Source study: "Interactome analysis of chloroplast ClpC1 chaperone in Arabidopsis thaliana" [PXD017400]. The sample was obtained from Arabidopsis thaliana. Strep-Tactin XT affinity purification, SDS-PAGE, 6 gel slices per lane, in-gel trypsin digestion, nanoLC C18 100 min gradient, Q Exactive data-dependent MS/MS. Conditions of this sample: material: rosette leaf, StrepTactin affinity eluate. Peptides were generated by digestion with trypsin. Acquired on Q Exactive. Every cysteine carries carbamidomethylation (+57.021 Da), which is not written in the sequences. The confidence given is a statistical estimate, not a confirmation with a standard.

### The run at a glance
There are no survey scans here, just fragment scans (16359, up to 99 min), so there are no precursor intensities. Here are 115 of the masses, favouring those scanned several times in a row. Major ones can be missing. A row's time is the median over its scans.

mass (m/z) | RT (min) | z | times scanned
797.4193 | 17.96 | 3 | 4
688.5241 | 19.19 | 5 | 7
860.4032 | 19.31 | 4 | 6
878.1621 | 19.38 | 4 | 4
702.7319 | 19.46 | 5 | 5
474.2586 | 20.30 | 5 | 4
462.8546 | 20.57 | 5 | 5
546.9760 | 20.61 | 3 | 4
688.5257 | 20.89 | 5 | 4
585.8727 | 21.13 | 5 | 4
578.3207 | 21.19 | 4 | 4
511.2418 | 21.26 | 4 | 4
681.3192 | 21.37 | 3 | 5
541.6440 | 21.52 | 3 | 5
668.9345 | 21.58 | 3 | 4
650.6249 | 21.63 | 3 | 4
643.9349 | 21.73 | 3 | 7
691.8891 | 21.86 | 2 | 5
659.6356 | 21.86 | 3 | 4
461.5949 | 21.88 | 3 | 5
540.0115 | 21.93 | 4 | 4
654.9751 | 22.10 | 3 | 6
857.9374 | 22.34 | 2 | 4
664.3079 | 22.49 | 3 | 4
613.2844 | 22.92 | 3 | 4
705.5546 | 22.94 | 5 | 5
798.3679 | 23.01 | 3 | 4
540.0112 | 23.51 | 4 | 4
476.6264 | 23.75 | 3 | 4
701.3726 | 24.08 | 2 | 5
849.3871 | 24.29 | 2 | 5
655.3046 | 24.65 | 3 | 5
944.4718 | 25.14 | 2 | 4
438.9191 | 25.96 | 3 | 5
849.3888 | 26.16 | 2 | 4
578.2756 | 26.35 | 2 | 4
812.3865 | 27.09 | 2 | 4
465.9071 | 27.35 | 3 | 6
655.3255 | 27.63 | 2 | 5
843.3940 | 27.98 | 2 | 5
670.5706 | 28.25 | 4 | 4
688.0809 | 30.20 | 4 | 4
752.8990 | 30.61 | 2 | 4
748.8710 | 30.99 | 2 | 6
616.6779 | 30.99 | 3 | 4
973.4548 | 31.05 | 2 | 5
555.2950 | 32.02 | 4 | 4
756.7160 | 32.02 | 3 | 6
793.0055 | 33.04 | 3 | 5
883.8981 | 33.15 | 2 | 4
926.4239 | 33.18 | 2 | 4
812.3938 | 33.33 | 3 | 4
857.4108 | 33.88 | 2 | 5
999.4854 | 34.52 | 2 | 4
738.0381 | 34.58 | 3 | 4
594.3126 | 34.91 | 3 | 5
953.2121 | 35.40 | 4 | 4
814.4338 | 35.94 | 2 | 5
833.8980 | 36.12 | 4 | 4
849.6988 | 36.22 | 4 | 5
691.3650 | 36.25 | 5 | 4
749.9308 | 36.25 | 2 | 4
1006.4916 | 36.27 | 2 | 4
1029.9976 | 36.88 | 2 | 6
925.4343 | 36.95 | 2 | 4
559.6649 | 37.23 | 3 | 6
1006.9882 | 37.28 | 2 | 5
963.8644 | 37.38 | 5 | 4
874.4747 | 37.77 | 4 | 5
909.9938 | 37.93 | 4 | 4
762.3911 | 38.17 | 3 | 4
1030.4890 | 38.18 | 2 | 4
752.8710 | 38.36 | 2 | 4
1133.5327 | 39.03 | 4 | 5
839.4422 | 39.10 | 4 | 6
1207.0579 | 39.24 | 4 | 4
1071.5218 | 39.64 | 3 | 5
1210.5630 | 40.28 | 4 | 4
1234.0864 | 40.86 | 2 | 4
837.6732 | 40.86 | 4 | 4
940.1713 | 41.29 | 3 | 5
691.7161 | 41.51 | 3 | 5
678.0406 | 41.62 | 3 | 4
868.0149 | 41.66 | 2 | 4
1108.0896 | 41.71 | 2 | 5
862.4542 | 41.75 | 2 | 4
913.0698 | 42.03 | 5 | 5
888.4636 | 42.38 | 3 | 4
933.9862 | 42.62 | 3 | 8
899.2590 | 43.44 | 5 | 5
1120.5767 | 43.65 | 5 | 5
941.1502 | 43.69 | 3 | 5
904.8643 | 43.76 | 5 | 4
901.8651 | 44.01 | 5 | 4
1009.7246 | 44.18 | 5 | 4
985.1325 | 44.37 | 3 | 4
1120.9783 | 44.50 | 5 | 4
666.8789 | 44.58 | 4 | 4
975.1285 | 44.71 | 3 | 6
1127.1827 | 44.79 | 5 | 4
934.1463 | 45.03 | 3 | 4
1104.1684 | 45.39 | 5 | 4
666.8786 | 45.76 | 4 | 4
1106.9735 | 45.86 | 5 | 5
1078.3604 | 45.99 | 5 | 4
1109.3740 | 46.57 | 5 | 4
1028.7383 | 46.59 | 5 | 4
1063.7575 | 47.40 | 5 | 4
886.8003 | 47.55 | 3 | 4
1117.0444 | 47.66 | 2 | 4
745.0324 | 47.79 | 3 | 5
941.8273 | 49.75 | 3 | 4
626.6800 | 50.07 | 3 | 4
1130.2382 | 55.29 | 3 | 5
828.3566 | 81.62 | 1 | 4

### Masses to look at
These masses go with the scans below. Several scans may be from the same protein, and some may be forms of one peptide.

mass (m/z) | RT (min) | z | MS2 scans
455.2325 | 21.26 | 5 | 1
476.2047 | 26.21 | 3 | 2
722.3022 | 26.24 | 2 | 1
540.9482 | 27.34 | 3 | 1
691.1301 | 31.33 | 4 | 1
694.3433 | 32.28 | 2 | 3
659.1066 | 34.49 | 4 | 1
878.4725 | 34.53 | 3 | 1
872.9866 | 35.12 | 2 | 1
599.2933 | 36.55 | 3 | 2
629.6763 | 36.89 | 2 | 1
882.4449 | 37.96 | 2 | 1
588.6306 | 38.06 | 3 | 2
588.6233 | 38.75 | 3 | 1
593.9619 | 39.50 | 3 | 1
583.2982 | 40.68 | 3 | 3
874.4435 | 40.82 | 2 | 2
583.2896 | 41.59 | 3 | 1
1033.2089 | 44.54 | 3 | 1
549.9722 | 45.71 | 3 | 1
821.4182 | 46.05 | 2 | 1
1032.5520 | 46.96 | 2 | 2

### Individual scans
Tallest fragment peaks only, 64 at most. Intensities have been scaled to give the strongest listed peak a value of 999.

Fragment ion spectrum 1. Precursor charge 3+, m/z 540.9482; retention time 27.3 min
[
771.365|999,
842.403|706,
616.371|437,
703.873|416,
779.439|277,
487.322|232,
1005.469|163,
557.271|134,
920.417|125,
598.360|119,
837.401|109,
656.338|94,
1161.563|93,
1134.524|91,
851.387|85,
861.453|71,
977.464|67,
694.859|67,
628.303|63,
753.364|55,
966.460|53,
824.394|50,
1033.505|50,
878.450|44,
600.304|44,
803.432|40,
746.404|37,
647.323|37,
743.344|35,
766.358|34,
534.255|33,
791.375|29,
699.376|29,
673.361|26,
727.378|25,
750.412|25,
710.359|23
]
Best hit: DVLRGDDAYELQVK 99%
Ions assigned: 487.322 [y4]; 616.371 [y5]; 779.439 [y6]; 647.323 [y11++]; 703.873 [y12++]; 656.338 [b6]; 771.365 [b7]; 842.403 [b8]; 1005.469 [b9]; 1134.524 [b10]; 598.360 [y5-H2O]; 694.859 [y12-H2O++]; 753.364 [b7-H2O]; 824.394 [b8-H2O]; 534.255 [internal-YELQ]

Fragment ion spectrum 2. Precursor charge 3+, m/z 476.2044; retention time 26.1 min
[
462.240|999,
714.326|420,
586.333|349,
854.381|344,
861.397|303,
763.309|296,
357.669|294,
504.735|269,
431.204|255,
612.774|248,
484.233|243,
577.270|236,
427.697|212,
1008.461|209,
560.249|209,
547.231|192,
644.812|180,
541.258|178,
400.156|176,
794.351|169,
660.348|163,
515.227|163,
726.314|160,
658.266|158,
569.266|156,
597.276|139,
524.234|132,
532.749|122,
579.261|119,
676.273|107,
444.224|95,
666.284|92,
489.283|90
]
Best hit: DSSEFFHDPSMK 99%
Ions assigned: 462.240 [y4]; 577.270 [y5]; 714.326 [y6]; 357.669 [y6++]; 861.397 [y7]; 431.204 [y7++]; 1008.461 [y8]; 504.735 [y8++]; 569.266 [y9++]; 612.774 [y10++]; 444.224 [y4-H2O]; 560.249 [y5-NH3]; 547.231 [internal-FFHD]

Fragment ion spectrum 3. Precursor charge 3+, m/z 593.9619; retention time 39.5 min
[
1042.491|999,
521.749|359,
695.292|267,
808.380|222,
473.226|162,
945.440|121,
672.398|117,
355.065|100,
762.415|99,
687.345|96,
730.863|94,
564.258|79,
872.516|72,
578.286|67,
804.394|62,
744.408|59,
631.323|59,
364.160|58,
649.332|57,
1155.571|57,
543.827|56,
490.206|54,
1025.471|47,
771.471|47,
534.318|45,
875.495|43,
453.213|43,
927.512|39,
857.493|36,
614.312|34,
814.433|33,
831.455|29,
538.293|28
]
Best hit: TAFSFALPHIMGW(diox)NR 85%
Ions assigned: 564.258 [y4]; 695.292 [y5]; 808.380 [y6]; 945.440 [y7]; 473.226 [y7++]; 1042.491 [y8]; 521.749 [y8++]; 1155.571 [y9]; 578.286 [y9++]; 687.345 [y11++]; 730.863 [y12++]; 804.394 [y13++]; 490.206 [y3-NH3]; 1025.471 [y8-NH3]; 453.213 [internal-AFSF]

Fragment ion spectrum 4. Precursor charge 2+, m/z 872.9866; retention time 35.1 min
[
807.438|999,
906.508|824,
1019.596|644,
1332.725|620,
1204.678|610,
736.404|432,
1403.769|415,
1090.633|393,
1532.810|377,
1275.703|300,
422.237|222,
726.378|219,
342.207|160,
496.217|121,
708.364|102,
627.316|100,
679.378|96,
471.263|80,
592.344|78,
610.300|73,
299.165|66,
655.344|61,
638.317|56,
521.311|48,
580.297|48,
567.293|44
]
Best hit: VIEAGANALVAGSAVFGAK 99%
Ions assigned: 422.237 [y4]; 521.311 [y5]; 592.344 [y6]; 679.378 [y7]; 736.404 [y8]; 807.438 [y9]; 906.508 [y10]; 1019.596 [y11]; 1090.633 [y12]; 1204.678 [y13]; 1275.703 [y14]; 1332.725 [y15]; 1403.769 [y16]; 1532.810 [y17]; 342.207 [b3]; 655.344 [b7]; 726.378 [b8]; 638.317 [b7-NH3]; 708.364 [b8-H2O]

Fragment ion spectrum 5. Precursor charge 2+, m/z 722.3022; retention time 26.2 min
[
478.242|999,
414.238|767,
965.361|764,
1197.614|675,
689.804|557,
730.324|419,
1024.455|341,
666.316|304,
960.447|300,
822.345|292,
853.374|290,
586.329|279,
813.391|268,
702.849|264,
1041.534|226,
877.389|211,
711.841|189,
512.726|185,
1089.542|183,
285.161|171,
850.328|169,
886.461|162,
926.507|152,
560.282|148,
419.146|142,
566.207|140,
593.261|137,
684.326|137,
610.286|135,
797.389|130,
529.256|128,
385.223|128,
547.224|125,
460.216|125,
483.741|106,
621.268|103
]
Best hit: DSSEFFHDPSM(ox)K picked at isotope +1 85%
Ions assigned: 478.242 [y4]; 593.261 [y5]; 730.324 [y6]; 877.389 [y7]; 1024.455 [y8]; 512.726 [y8++]; 419.146 [b4]; 566.207 [b5]; 850.328 [b7]; 965.361 [b8]; 414.238 [y4-CH4SO]; 460.216 [y4-H2O]; 813.391 [y7-CH4SO]; 822.345 [a7]; 689.804 [precursor-CH4SO++]

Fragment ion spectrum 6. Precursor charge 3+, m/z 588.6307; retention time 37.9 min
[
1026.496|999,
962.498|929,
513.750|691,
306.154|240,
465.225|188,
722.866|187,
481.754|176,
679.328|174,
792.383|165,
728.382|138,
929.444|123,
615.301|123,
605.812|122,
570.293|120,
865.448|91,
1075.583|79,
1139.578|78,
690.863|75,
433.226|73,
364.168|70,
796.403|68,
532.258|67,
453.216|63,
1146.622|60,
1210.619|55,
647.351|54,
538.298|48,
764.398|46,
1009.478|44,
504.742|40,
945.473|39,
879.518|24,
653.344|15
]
Against scan 3, the neutral mass is about 15.99 Da lighter. Shifted by that mass, divided by the ion's charge: that scan's y6 to 792.383, y7 to 929.444, y7++ to 465.225, y8 to 1026.496, y8++ to 513.750.
Best hit: TAFSFALPHIM(ox)GWNR 99%
Ions assigned: 532.258 [y4]; 792.383 [y6]; 929.444 [y7]; 465.225 [y7++]; 1026.496 [y8]; 513.750 [y8++]; 1139.578 [y9]; 570.293 [y9++]; 1210.619 [y10]; 605.812 [y10++]; 722.866 [y12++]; 796.403 [y13++]; 615.301 [y5-CH4SO]; 728.382 [y6-CH4SO]; 865.448 [y7-CH4SO]; 433.226 [y7-CH4SO++]; 962.498 [y8-CH4SO]; 1009.478 [y8-NH3]; 481.754 [y8-CH4SO++]; 1075.583 [y9-CH4SO]; 538.298 [y9-CH4SO++]; 1146.622 [y10-CH4SO]; 690.863 [y12-CH4SO++]; 764.398 [y13-CH4SO++]; 453.216 [internal-AFSF]

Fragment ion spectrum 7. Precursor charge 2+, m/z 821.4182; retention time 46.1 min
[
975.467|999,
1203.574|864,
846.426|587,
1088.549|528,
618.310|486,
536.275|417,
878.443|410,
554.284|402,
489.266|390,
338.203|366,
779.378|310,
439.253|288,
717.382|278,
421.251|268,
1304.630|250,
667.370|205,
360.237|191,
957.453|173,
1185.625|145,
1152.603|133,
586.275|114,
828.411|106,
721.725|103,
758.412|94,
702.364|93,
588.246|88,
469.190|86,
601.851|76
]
Best hit: (pyro)-QLLTDLEEVEEVNK 99%
Ions assigned: 489.266 [y4]; 618.310 [y5]; 717.382 [y6]; 846.426 [y7]; 975.467 [y8]; 1088.549 [y9]; 1203.574 [y10]; 1304.630 [y11]; 338.203 [b3]; 439.253 [b4]; 554.284 [b5]; 667.370 [b6]; 828.411 [y7-H2O]; 957.453 [y8-H2O]; 421.251 [b4-H2O]; 536.275 [b5-H2O]; 779.378 [b7-NH3]

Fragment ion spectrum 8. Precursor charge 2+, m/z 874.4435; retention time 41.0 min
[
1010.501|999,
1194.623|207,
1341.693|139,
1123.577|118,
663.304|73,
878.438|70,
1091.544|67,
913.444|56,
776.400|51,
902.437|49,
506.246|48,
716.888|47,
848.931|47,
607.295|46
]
Compared with scan 6, this peptide measures about 16.00 Da lighter. Shifted by that mass: that scan's y7 to 913.444, y8 to 1010.501, y9 to 1123.577, y10 to 1194.623.
Best hit: TAFSFALPHIMGWNR 99%
Ions assigned: 663.304 [y5]; 913.444 [y7]; 1010.501 [y8]; 1123.577 [y9]; 1194.623 [y10]; 1341.693 [y11]; 607.295 [b6-H2O]

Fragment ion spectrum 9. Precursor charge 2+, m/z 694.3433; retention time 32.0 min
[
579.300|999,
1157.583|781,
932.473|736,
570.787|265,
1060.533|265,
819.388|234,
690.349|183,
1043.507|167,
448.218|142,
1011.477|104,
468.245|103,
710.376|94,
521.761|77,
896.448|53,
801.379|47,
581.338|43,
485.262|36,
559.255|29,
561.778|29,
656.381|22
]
Best hit: TEPQLELEWDK 99%
Ions assigned: 448.218 [y3]; 690.349 [y5]; 819.388 [y6]; 932.473 [y7]; 1060.533 [y8]; 1157.583 [y9]; 579.300 [y9++]; 559.255 [y4-H2O]; 801.379 [y6-H2O]; 1043.507 [y8-NH3]; 521.761 [y8-H2O++]; 570.787 [y9-NH3++]; 468.245 [internal-EPQL]; 485.262 [internal-LELE]; 710.376 [internal-PQLELE]

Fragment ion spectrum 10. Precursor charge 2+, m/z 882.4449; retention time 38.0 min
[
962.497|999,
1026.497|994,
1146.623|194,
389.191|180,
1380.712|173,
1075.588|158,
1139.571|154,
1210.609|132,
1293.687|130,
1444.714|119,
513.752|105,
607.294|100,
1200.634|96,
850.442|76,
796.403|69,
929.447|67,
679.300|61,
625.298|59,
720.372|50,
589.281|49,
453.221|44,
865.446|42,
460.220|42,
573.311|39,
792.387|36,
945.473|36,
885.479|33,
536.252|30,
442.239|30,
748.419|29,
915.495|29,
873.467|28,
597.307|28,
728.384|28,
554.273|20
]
The same neutral mass as scan 6, at another charge and at about the same time. The peaks in common include scan 6's y6, y7, y8, y8++, y9, y10 and y13++.
Best hit: TAFSFALPHIM(ox)GWNR 99%
Ions assigned: 679.300 [y5]; 792.387 [y6]; 929.447 [y7]; 1026.497 [y8]; 513.752 [y8++]; 1139.571 [y9]; 1210.609 [y10]; 1444.714 [y12]; 796.403 [y13++]; 625.298 [b6]; 728.384 [y6-CH4SO]; 865.446 [y7-CH4SO]; 962.497 [y8-CH4SO]; 1075.588 [y9-CH4SO]; 1146.623 [y10-CH4SO]; 597.307 [y10-NH3++]; 1293.687 [y11-CH4SO]; 1380.712 [y12-CH4SO]; 536.252 [b5-H2O]; 607.294 [b6-H2O]; 720.372 [b7-H2O]; 850.442 [precursor-CH4SO++]

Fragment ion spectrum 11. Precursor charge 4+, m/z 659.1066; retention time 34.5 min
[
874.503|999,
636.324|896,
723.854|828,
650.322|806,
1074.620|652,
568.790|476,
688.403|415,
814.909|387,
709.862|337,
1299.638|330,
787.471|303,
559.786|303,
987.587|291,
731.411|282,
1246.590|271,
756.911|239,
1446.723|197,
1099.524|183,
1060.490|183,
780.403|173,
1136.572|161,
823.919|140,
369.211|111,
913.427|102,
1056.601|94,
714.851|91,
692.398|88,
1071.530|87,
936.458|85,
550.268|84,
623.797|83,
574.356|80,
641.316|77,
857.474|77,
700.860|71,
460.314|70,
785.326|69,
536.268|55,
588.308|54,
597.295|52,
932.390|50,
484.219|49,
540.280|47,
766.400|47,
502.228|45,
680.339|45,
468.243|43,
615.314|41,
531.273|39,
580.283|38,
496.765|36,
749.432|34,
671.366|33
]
Best hit: SLSVKPHADGSGYFISLSVNNSILK 99%
Ions assigned: 460.314 [y4]; 574.356 [y5]; 688.403 [y6]; 787.471 [y7]; 874.503 [y8]; 987.587 [y9]; 1074.620 [y10]; 749.432 [b7]; 496.765 [b10++]; 540.280 [b11++]; 1136.572 [b12]; 568.790 [b12++]; 1299.638 [b13]; 650.322 [b13++]; 1446.723 [b14]; 723.854 [b14++]; 780.403 [b15++]; 823.919 [b16++]; 671.366 [y6-NH3]; 857.474 [y8-NH3]; 1056.601 [y10-H2O]; 369.211 [b4-H2O]; 531.273 [b11-H2O++]; 559.786 [b12-H2O++]; 641.316 [b13-H2O++]; 714.851 [b14-H2O++]; 814.909 [b16-H2O++]

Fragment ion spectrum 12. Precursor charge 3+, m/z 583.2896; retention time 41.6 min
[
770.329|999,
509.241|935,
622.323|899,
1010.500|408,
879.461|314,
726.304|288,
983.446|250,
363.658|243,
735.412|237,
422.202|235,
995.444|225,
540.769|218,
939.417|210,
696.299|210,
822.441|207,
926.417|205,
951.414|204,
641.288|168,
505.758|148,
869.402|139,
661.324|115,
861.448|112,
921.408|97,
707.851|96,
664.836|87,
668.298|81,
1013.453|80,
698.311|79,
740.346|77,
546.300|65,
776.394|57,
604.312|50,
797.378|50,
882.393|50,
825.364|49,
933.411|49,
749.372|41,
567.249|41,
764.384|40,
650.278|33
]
Best hit: FALSPTEVGSLISMGSK with an aluminium ion in place of three protons (+23.958 Da) (unlocalised) 40%
Ions assigned: 422.202 [y4]; 509.241 [y5]; 622.323 [y6]; 735.412 [y7]; 822.441 [y8]; 879.461 [y9]; 770.329 [b7]; 869.402 [b8]; 926.417 [b9]; 1013.453 [b10]; 604.312 [y6-H2O]; 861.448 [y9-H2O]; 995.444 [b10-H2O]

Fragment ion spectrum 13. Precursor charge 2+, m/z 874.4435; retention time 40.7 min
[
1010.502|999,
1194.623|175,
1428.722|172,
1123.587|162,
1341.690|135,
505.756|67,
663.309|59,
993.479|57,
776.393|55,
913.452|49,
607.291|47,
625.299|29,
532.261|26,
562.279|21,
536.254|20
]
Same precursor as scan 8 and at about the same time. The peaks in common include scan 8's y5, y7, y8, y9, y10 and y11.
Best hit: TAFSFALPHIMGWNR 99%
Ions assigned: 532.261 [y4]; 663.309 [y5]; 776.393 [y6]; 913.452 [y7]; 1010.502 [y8]; 505.756 [y8++]; 1123.587 [y9]; 1194.623 [y10]; 1341.690 [y11]; 1428.722 [y12]; 625.299 [b6]; 993.479 [y8-NH3]; 536.254 [b5-H2O]; 607.291 [b6-H2O]

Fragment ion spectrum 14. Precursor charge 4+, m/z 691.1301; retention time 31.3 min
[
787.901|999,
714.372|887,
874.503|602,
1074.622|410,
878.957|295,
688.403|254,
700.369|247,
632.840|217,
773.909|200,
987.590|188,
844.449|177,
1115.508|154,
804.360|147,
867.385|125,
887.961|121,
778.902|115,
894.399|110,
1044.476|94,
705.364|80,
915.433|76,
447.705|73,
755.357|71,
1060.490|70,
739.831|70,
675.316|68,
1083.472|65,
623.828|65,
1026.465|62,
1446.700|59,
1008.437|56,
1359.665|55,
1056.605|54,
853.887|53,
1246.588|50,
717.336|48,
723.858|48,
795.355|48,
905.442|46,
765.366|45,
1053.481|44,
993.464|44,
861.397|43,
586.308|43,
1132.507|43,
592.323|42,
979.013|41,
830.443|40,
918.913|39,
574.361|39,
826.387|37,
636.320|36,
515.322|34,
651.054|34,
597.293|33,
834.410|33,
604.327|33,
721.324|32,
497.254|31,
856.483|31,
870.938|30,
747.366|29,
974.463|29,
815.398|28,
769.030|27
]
Against scan 11, the neutral mass is about 128.09 Da heavier. The peaks in common include scan 11's y5, y6, y8, y9 and y10. Moved by the same mass, divided by the ion's charge: scan 11's b11++ to 604.327 (b12++ here), b12++ to 632.840 (b13++ here), b13++ to 714.372 (b14++ here), b14++ to 787.901 (b15++ here), b15++ to 844.449 (b16++ here).
Best hit: KSLSVKPHADGSGYFISLSVNNSILK 90%
Ions assigned: 574.361 [y5]; 688.403 [y6]; 874.503 [y8]; 987.590 [y9]; 1074.622 [y10]; 515.322 [b5]; 604.327 [b12++]; 632.840 [b13++]; 714.372 [b14++]; 787.901 [b15++]; 844.449 [b16++]; 887.961 [b17++]; 1056.605 [y10-H2O]; 705.364 [b14-H2O++]; 778.902 [b15-H2O++]; 878.957 [b17-H2O++]; 979.013 [b19-H2O++]

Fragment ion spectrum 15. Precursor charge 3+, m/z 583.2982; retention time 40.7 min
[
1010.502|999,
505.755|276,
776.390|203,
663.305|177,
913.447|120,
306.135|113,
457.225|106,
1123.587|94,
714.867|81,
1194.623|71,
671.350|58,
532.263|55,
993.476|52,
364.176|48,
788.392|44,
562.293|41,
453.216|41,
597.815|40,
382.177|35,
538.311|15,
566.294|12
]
Same neutral mass as scan 8, in a different charge state and at about the same time. Recurring here: that scan's y5, y7, y8, y9 and y10.
Best hit: TAFSFALPHIMGWNR 99%
Ions assigned: 532.263 [y4]; 663.305 [y5]; 776.390 [y6]; 913.447 [y7]; 457.225 [y7++]; 1010.502 [y8]; 505.755 [y8++]; 1123.587 [y9]; 562.293 [y9++]; 1194.623 [y10]; 597.815 [y10++]; 671.350 [y11++]; 714.867 [y12++]; 788.392 [y13++]; 993.476 [y8-NH3]; 382.177 [internal-FSF]; 453.216 [internal-AFSF]

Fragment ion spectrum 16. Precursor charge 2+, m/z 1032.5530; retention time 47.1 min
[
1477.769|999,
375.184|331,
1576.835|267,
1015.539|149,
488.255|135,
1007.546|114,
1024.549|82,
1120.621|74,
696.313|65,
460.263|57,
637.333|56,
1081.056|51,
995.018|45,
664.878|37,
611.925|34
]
Best hit: NM(ox)IIVPEMIGSIIGVYNGK 90%
Ions assigned: 637.333 [y6]; 1007.546 [y10]; 1120.621 [y11]; 1477.769 [y14]; 1576.835 [y15]; 488.255 [b4]

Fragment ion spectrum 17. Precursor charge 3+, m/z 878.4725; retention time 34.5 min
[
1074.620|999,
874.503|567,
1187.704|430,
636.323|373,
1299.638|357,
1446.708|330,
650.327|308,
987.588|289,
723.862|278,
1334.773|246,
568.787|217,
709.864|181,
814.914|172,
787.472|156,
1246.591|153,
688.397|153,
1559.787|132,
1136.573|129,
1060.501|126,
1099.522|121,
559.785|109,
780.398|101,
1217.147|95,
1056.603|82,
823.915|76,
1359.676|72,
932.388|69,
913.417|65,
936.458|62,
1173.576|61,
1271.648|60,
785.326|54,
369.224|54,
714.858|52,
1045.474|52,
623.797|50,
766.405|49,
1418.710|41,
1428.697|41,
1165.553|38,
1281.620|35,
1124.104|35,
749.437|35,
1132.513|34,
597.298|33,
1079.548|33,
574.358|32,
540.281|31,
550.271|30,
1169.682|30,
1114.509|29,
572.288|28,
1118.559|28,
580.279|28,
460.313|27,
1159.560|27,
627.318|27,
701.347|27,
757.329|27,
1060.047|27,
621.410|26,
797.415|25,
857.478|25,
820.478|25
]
Same neutral mass as scan 11, in a different charge state and at about the same time. Recurring here: scan 11's b16++, y4, y5, y6, y7, y8, y9 and y10.
Best hit: SLSVKPHADGSGYFISLSVNNSILK 99%
Ions assigned: 460.313 [y4]; 574.358 [y5]; 688.397 [y6]; 787.472 [y7]; 874.503 [y8]; 987.588 [y9]; 1074.620 [y10]; 1187.704 [y11]; 1334.773 [y12]; 1060.047 [y20++]; 1124.104 [y21++]; 1217.147 [y23++]; 749.437 [b7]; 820.478 [b8]; 1079.548 [b11]; 540.281 [b11++]; 1136.573 [b12]; 568.787 [b12++]; 1299.638 [b13]; 650.327 [b13++]; 1446.708 [b14]; 723.862 [b14++]; 1559.787 [b15]; 780.398 [b15++]; 823.915 [b16++]; 857.478 [y8-NH3]; 1056.603 [y10-H2O]; 1169.682 [y11-H2O]; 1118.559 [b12-H2O]; 559.785 [b12-H2O++]; 1281.620 [b13-H2O]; 1428.697 [b14-H2O]; 714.858 [b14-H2O++]; 814.914 [b16-H2O++]; 1271.648 [a13]; 1418.710 [a14]

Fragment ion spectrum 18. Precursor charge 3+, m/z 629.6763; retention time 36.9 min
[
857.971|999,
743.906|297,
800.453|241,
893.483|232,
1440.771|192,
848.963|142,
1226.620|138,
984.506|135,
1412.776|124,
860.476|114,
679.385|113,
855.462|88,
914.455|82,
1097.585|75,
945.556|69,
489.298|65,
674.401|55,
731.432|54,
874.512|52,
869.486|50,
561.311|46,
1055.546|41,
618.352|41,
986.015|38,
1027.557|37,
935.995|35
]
Best hit: TADIEDRLIELETLQK 99%
Ions assigned: 489.298 [y4]; 618.352 [y5]; 731.432 [y6]; 860.476 [y7]; 679.385 [y11++]; 743.906 [y12++]; 800.453 [y13++]; 857.971 [y14++]; 893.483 [y15++]; 914.455 [b8]; 1027.557 [b9]; 848.963 [y14-H2O++]

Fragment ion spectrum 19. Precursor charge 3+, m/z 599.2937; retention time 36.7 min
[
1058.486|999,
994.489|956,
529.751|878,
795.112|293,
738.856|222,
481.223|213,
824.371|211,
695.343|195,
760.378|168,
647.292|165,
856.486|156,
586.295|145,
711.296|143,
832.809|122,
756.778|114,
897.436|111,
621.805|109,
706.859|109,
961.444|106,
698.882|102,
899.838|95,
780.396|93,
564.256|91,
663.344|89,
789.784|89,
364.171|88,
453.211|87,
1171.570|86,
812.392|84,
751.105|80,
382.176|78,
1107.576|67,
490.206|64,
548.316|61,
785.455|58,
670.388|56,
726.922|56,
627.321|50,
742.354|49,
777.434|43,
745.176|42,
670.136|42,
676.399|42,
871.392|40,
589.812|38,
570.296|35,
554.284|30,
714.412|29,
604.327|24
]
Against scan 3, the neutral mass is about 16.00 Da heavier. Recurring here: scan 3's y4. Moved by the same mass, divided by the ion's charge: that scan's y5 to 711.296, y6 to 824.371, y7 to 961.444, y7++ to 481.223, y8 to 1058.486.
Best hit: TAFSFALPHIM(ox)GW(diox)NR 85%
Ions assigned: 564.256 [y4]; 711.296 [y5]; 824.371 [y6]; 961.444 [y7]; 481.223 [y7++]; 1058.486 [y8]; 529.751 [y8++]; 1171.570 [y9]; 586.295 [y9++]; 621.805 [y10++]; 695.343 [y11++]; 738.856 [y12++]; 812.392 [y13++]; 490.206 [y3-NH3]; 647.292 [y5-CH4SO]; 760.378 [y6-CH4SO]; 897.436 [y7-CH4SO]; 994.489 [y8-CH4SO]; 1107.576 [y9-CH4SO]; 589.812 [y10-CH4SO++]; 663.344 [y11-CH4SO++]; 706.859 [y12-CH4SO++]; 780.396 [y13-CH4SO++]; 382.176 [internal-FSF]

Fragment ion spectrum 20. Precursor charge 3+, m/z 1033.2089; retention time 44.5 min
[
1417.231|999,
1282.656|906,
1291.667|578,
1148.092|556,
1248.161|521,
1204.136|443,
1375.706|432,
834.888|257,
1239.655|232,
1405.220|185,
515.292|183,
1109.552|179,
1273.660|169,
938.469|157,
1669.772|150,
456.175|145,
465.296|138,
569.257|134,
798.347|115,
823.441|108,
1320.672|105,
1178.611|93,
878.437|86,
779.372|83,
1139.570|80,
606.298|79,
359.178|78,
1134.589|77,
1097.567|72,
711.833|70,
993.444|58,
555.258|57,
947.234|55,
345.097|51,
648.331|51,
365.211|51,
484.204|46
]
Best hit: none found

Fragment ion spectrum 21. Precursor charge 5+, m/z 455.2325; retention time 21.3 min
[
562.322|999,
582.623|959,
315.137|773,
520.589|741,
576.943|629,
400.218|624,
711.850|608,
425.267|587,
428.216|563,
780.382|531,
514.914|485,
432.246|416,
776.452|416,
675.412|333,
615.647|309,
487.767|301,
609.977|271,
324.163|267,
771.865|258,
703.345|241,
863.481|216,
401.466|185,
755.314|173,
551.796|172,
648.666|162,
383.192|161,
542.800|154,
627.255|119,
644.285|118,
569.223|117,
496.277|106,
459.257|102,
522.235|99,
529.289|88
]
Best hit: AGADIVSVHCE(me)QQSTIHLHR 85%
Ions assigned: 425.267 [y3]; 562.322 [y4]; 675.412 [y5]; 776.452 [y6]; 863.481 [y7]; 432.246 [y7++]; 496.277 [y8++]; 711.850 [y11++]; 780.382 [y12++]; 520.589 [y12+++]; 582.623 [y14+++]; 615.647 [y15+++]; 428.216 [b5]; 487.767 [y8-NH3++]; 551.796 [y9-NH3++]; 703.345 [y11-NH3++]; 771.865 [y12-NH3++]; 400.218 [a5]

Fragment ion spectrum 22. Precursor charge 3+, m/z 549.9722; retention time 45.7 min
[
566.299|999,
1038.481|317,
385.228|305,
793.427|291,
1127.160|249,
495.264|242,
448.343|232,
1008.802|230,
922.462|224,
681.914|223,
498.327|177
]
Best hit: SLLALLDENIANAYK 90%
Ions assigned: 495.264 [y4]; 566.299 [y5]; 793.427 [y7]; 922.462 [y8]; 498.327 [b5]

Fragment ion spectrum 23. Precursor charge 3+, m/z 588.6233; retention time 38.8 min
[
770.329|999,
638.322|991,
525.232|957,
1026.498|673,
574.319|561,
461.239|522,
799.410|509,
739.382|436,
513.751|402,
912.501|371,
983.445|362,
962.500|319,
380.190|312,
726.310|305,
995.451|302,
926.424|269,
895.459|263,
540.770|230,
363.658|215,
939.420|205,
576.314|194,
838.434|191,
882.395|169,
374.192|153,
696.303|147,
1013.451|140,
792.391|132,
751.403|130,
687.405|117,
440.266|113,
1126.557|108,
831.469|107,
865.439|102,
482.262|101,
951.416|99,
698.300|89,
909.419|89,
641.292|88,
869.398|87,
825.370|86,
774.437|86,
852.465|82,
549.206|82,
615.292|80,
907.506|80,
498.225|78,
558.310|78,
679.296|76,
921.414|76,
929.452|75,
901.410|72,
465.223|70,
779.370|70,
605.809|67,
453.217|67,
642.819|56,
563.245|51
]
Best hit: FALSPTEVGSLISM(ox)GSK with an aluminium ion in place of three protons (+23.958 Da); the site is not settled 40%
Ions assigned: 525.232 [y5]; 638.322 [y6]; 751.403 [y7]; 838.434 [y8]; 895.459 [y9]; 770.329 [b7]; 869.398 [b8]; 926.424 [b9]; 1013.451 [b10]; 461.239 [y5-CH4SO]; 574.319 [y6-CH4SO]; 687.405 [y7-CH4SO]; 774.437 [y8-CH4SO]; 995.451 [b10-H2O]

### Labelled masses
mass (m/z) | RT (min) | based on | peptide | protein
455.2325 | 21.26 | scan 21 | AGADIVSVHCE(me)QQSTIHLHR | RPE
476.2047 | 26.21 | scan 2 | DSSEFFHDPSMK | WHY2
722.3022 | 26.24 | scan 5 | DSSEFFHDPSM(ox)K picked at isotope +1 | WHY2
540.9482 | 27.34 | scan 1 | DVLRGDDAYELQVK | TRAPPC3
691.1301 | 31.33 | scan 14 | KSLSVKPHADGSGYFISLSVNNSILK | WHY2
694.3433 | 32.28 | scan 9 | TEPQLELEWDK | WHY2
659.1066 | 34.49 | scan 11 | SLSVKPHADGSGYFISLSVNNSILK | WHY2
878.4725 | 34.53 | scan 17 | SLSVKPHADGSGYFISLSVNNSILK | WHY2
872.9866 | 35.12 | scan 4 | VIEAGANALVAGSAVFGAK | RPE
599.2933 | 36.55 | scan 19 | TAFSFALPHIM(ox)GW(diox)NR | WHY2
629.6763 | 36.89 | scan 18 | TADIEDRLIELETLQK | Dimethylallyl, adenosine tRNA methylthiotransferase (Q8VY70)
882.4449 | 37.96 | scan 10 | TAFSFALPHIM(ox)GWNR | WHY2
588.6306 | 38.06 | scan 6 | TAFSFALPHIM(ox)GWNR | WHY2
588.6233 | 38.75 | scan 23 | FALSPTEVGSLISM(ox)GSK with an aluminium ion in place of three protons (+23.958 Da) (unlocalised) (only a guess) | WHY2, if the peptide is right
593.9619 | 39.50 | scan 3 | TAFSFALPHIMGW(diox)NR | WHY2
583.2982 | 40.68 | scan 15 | TAFSFALPHIMGWNR | WHY2
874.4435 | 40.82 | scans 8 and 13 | TAFSFALPHIMGWNR | WHY2
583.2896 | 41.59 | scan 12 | FALSPTEVGSLISMGSK with an aluminium ion in place of three protons (+23.958 Da); the site is not settled (only a guess) | WHY2, if the peptide is right
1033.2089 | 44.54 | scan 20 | not assigned | -
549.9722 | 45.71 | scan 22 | SLLALLDENIANAYK | Dimethylallyl, adenosine tRNA methylthiotransferase (Q8VY70)
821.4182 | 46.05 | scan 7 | (pyro)-QLLTDLEEVEEVNK | TRAPPC3
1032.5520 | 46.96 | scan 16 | NM(ox)IIVPEMIGSIIGVYNGK | RPS15A (or a close relative)

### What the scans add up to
- Scans 1 and 7: 2 peptides of Trafficking protein particle complex subunit (TRAPPC3, F4K1U5). These scans cover residues 34-47 and 171-184 of its 199 residues.
- Scans 2, 3, 5, 6, 8, 9, 10, 11, 13, 14, 15, 17 and 19: 5 peptides of Single-stranded DNA-binding protein WHY2, mitochondrial (WHY2, Q8VYF7). These scans cover residues 130-141, 150-175, 194-208 and 228-238 of its 238 residues. Scans 12 and 23 may belong here too.
- Scans 4 and 21: 2 peptides of Ribulose-5-phosphate-3-epimerase, chloroplastic (RPE, Q9SAU2). These scans cover residues 137-156 and 243-261 of its 281 residues.
- Scans 18 and 22: 2 peptides of Dimethylallyl, adenosine tRNA methylthiotransferase (At1g62780, Q8VY70). These scans cover residues 137-152 and 200-214 of its 237 residues.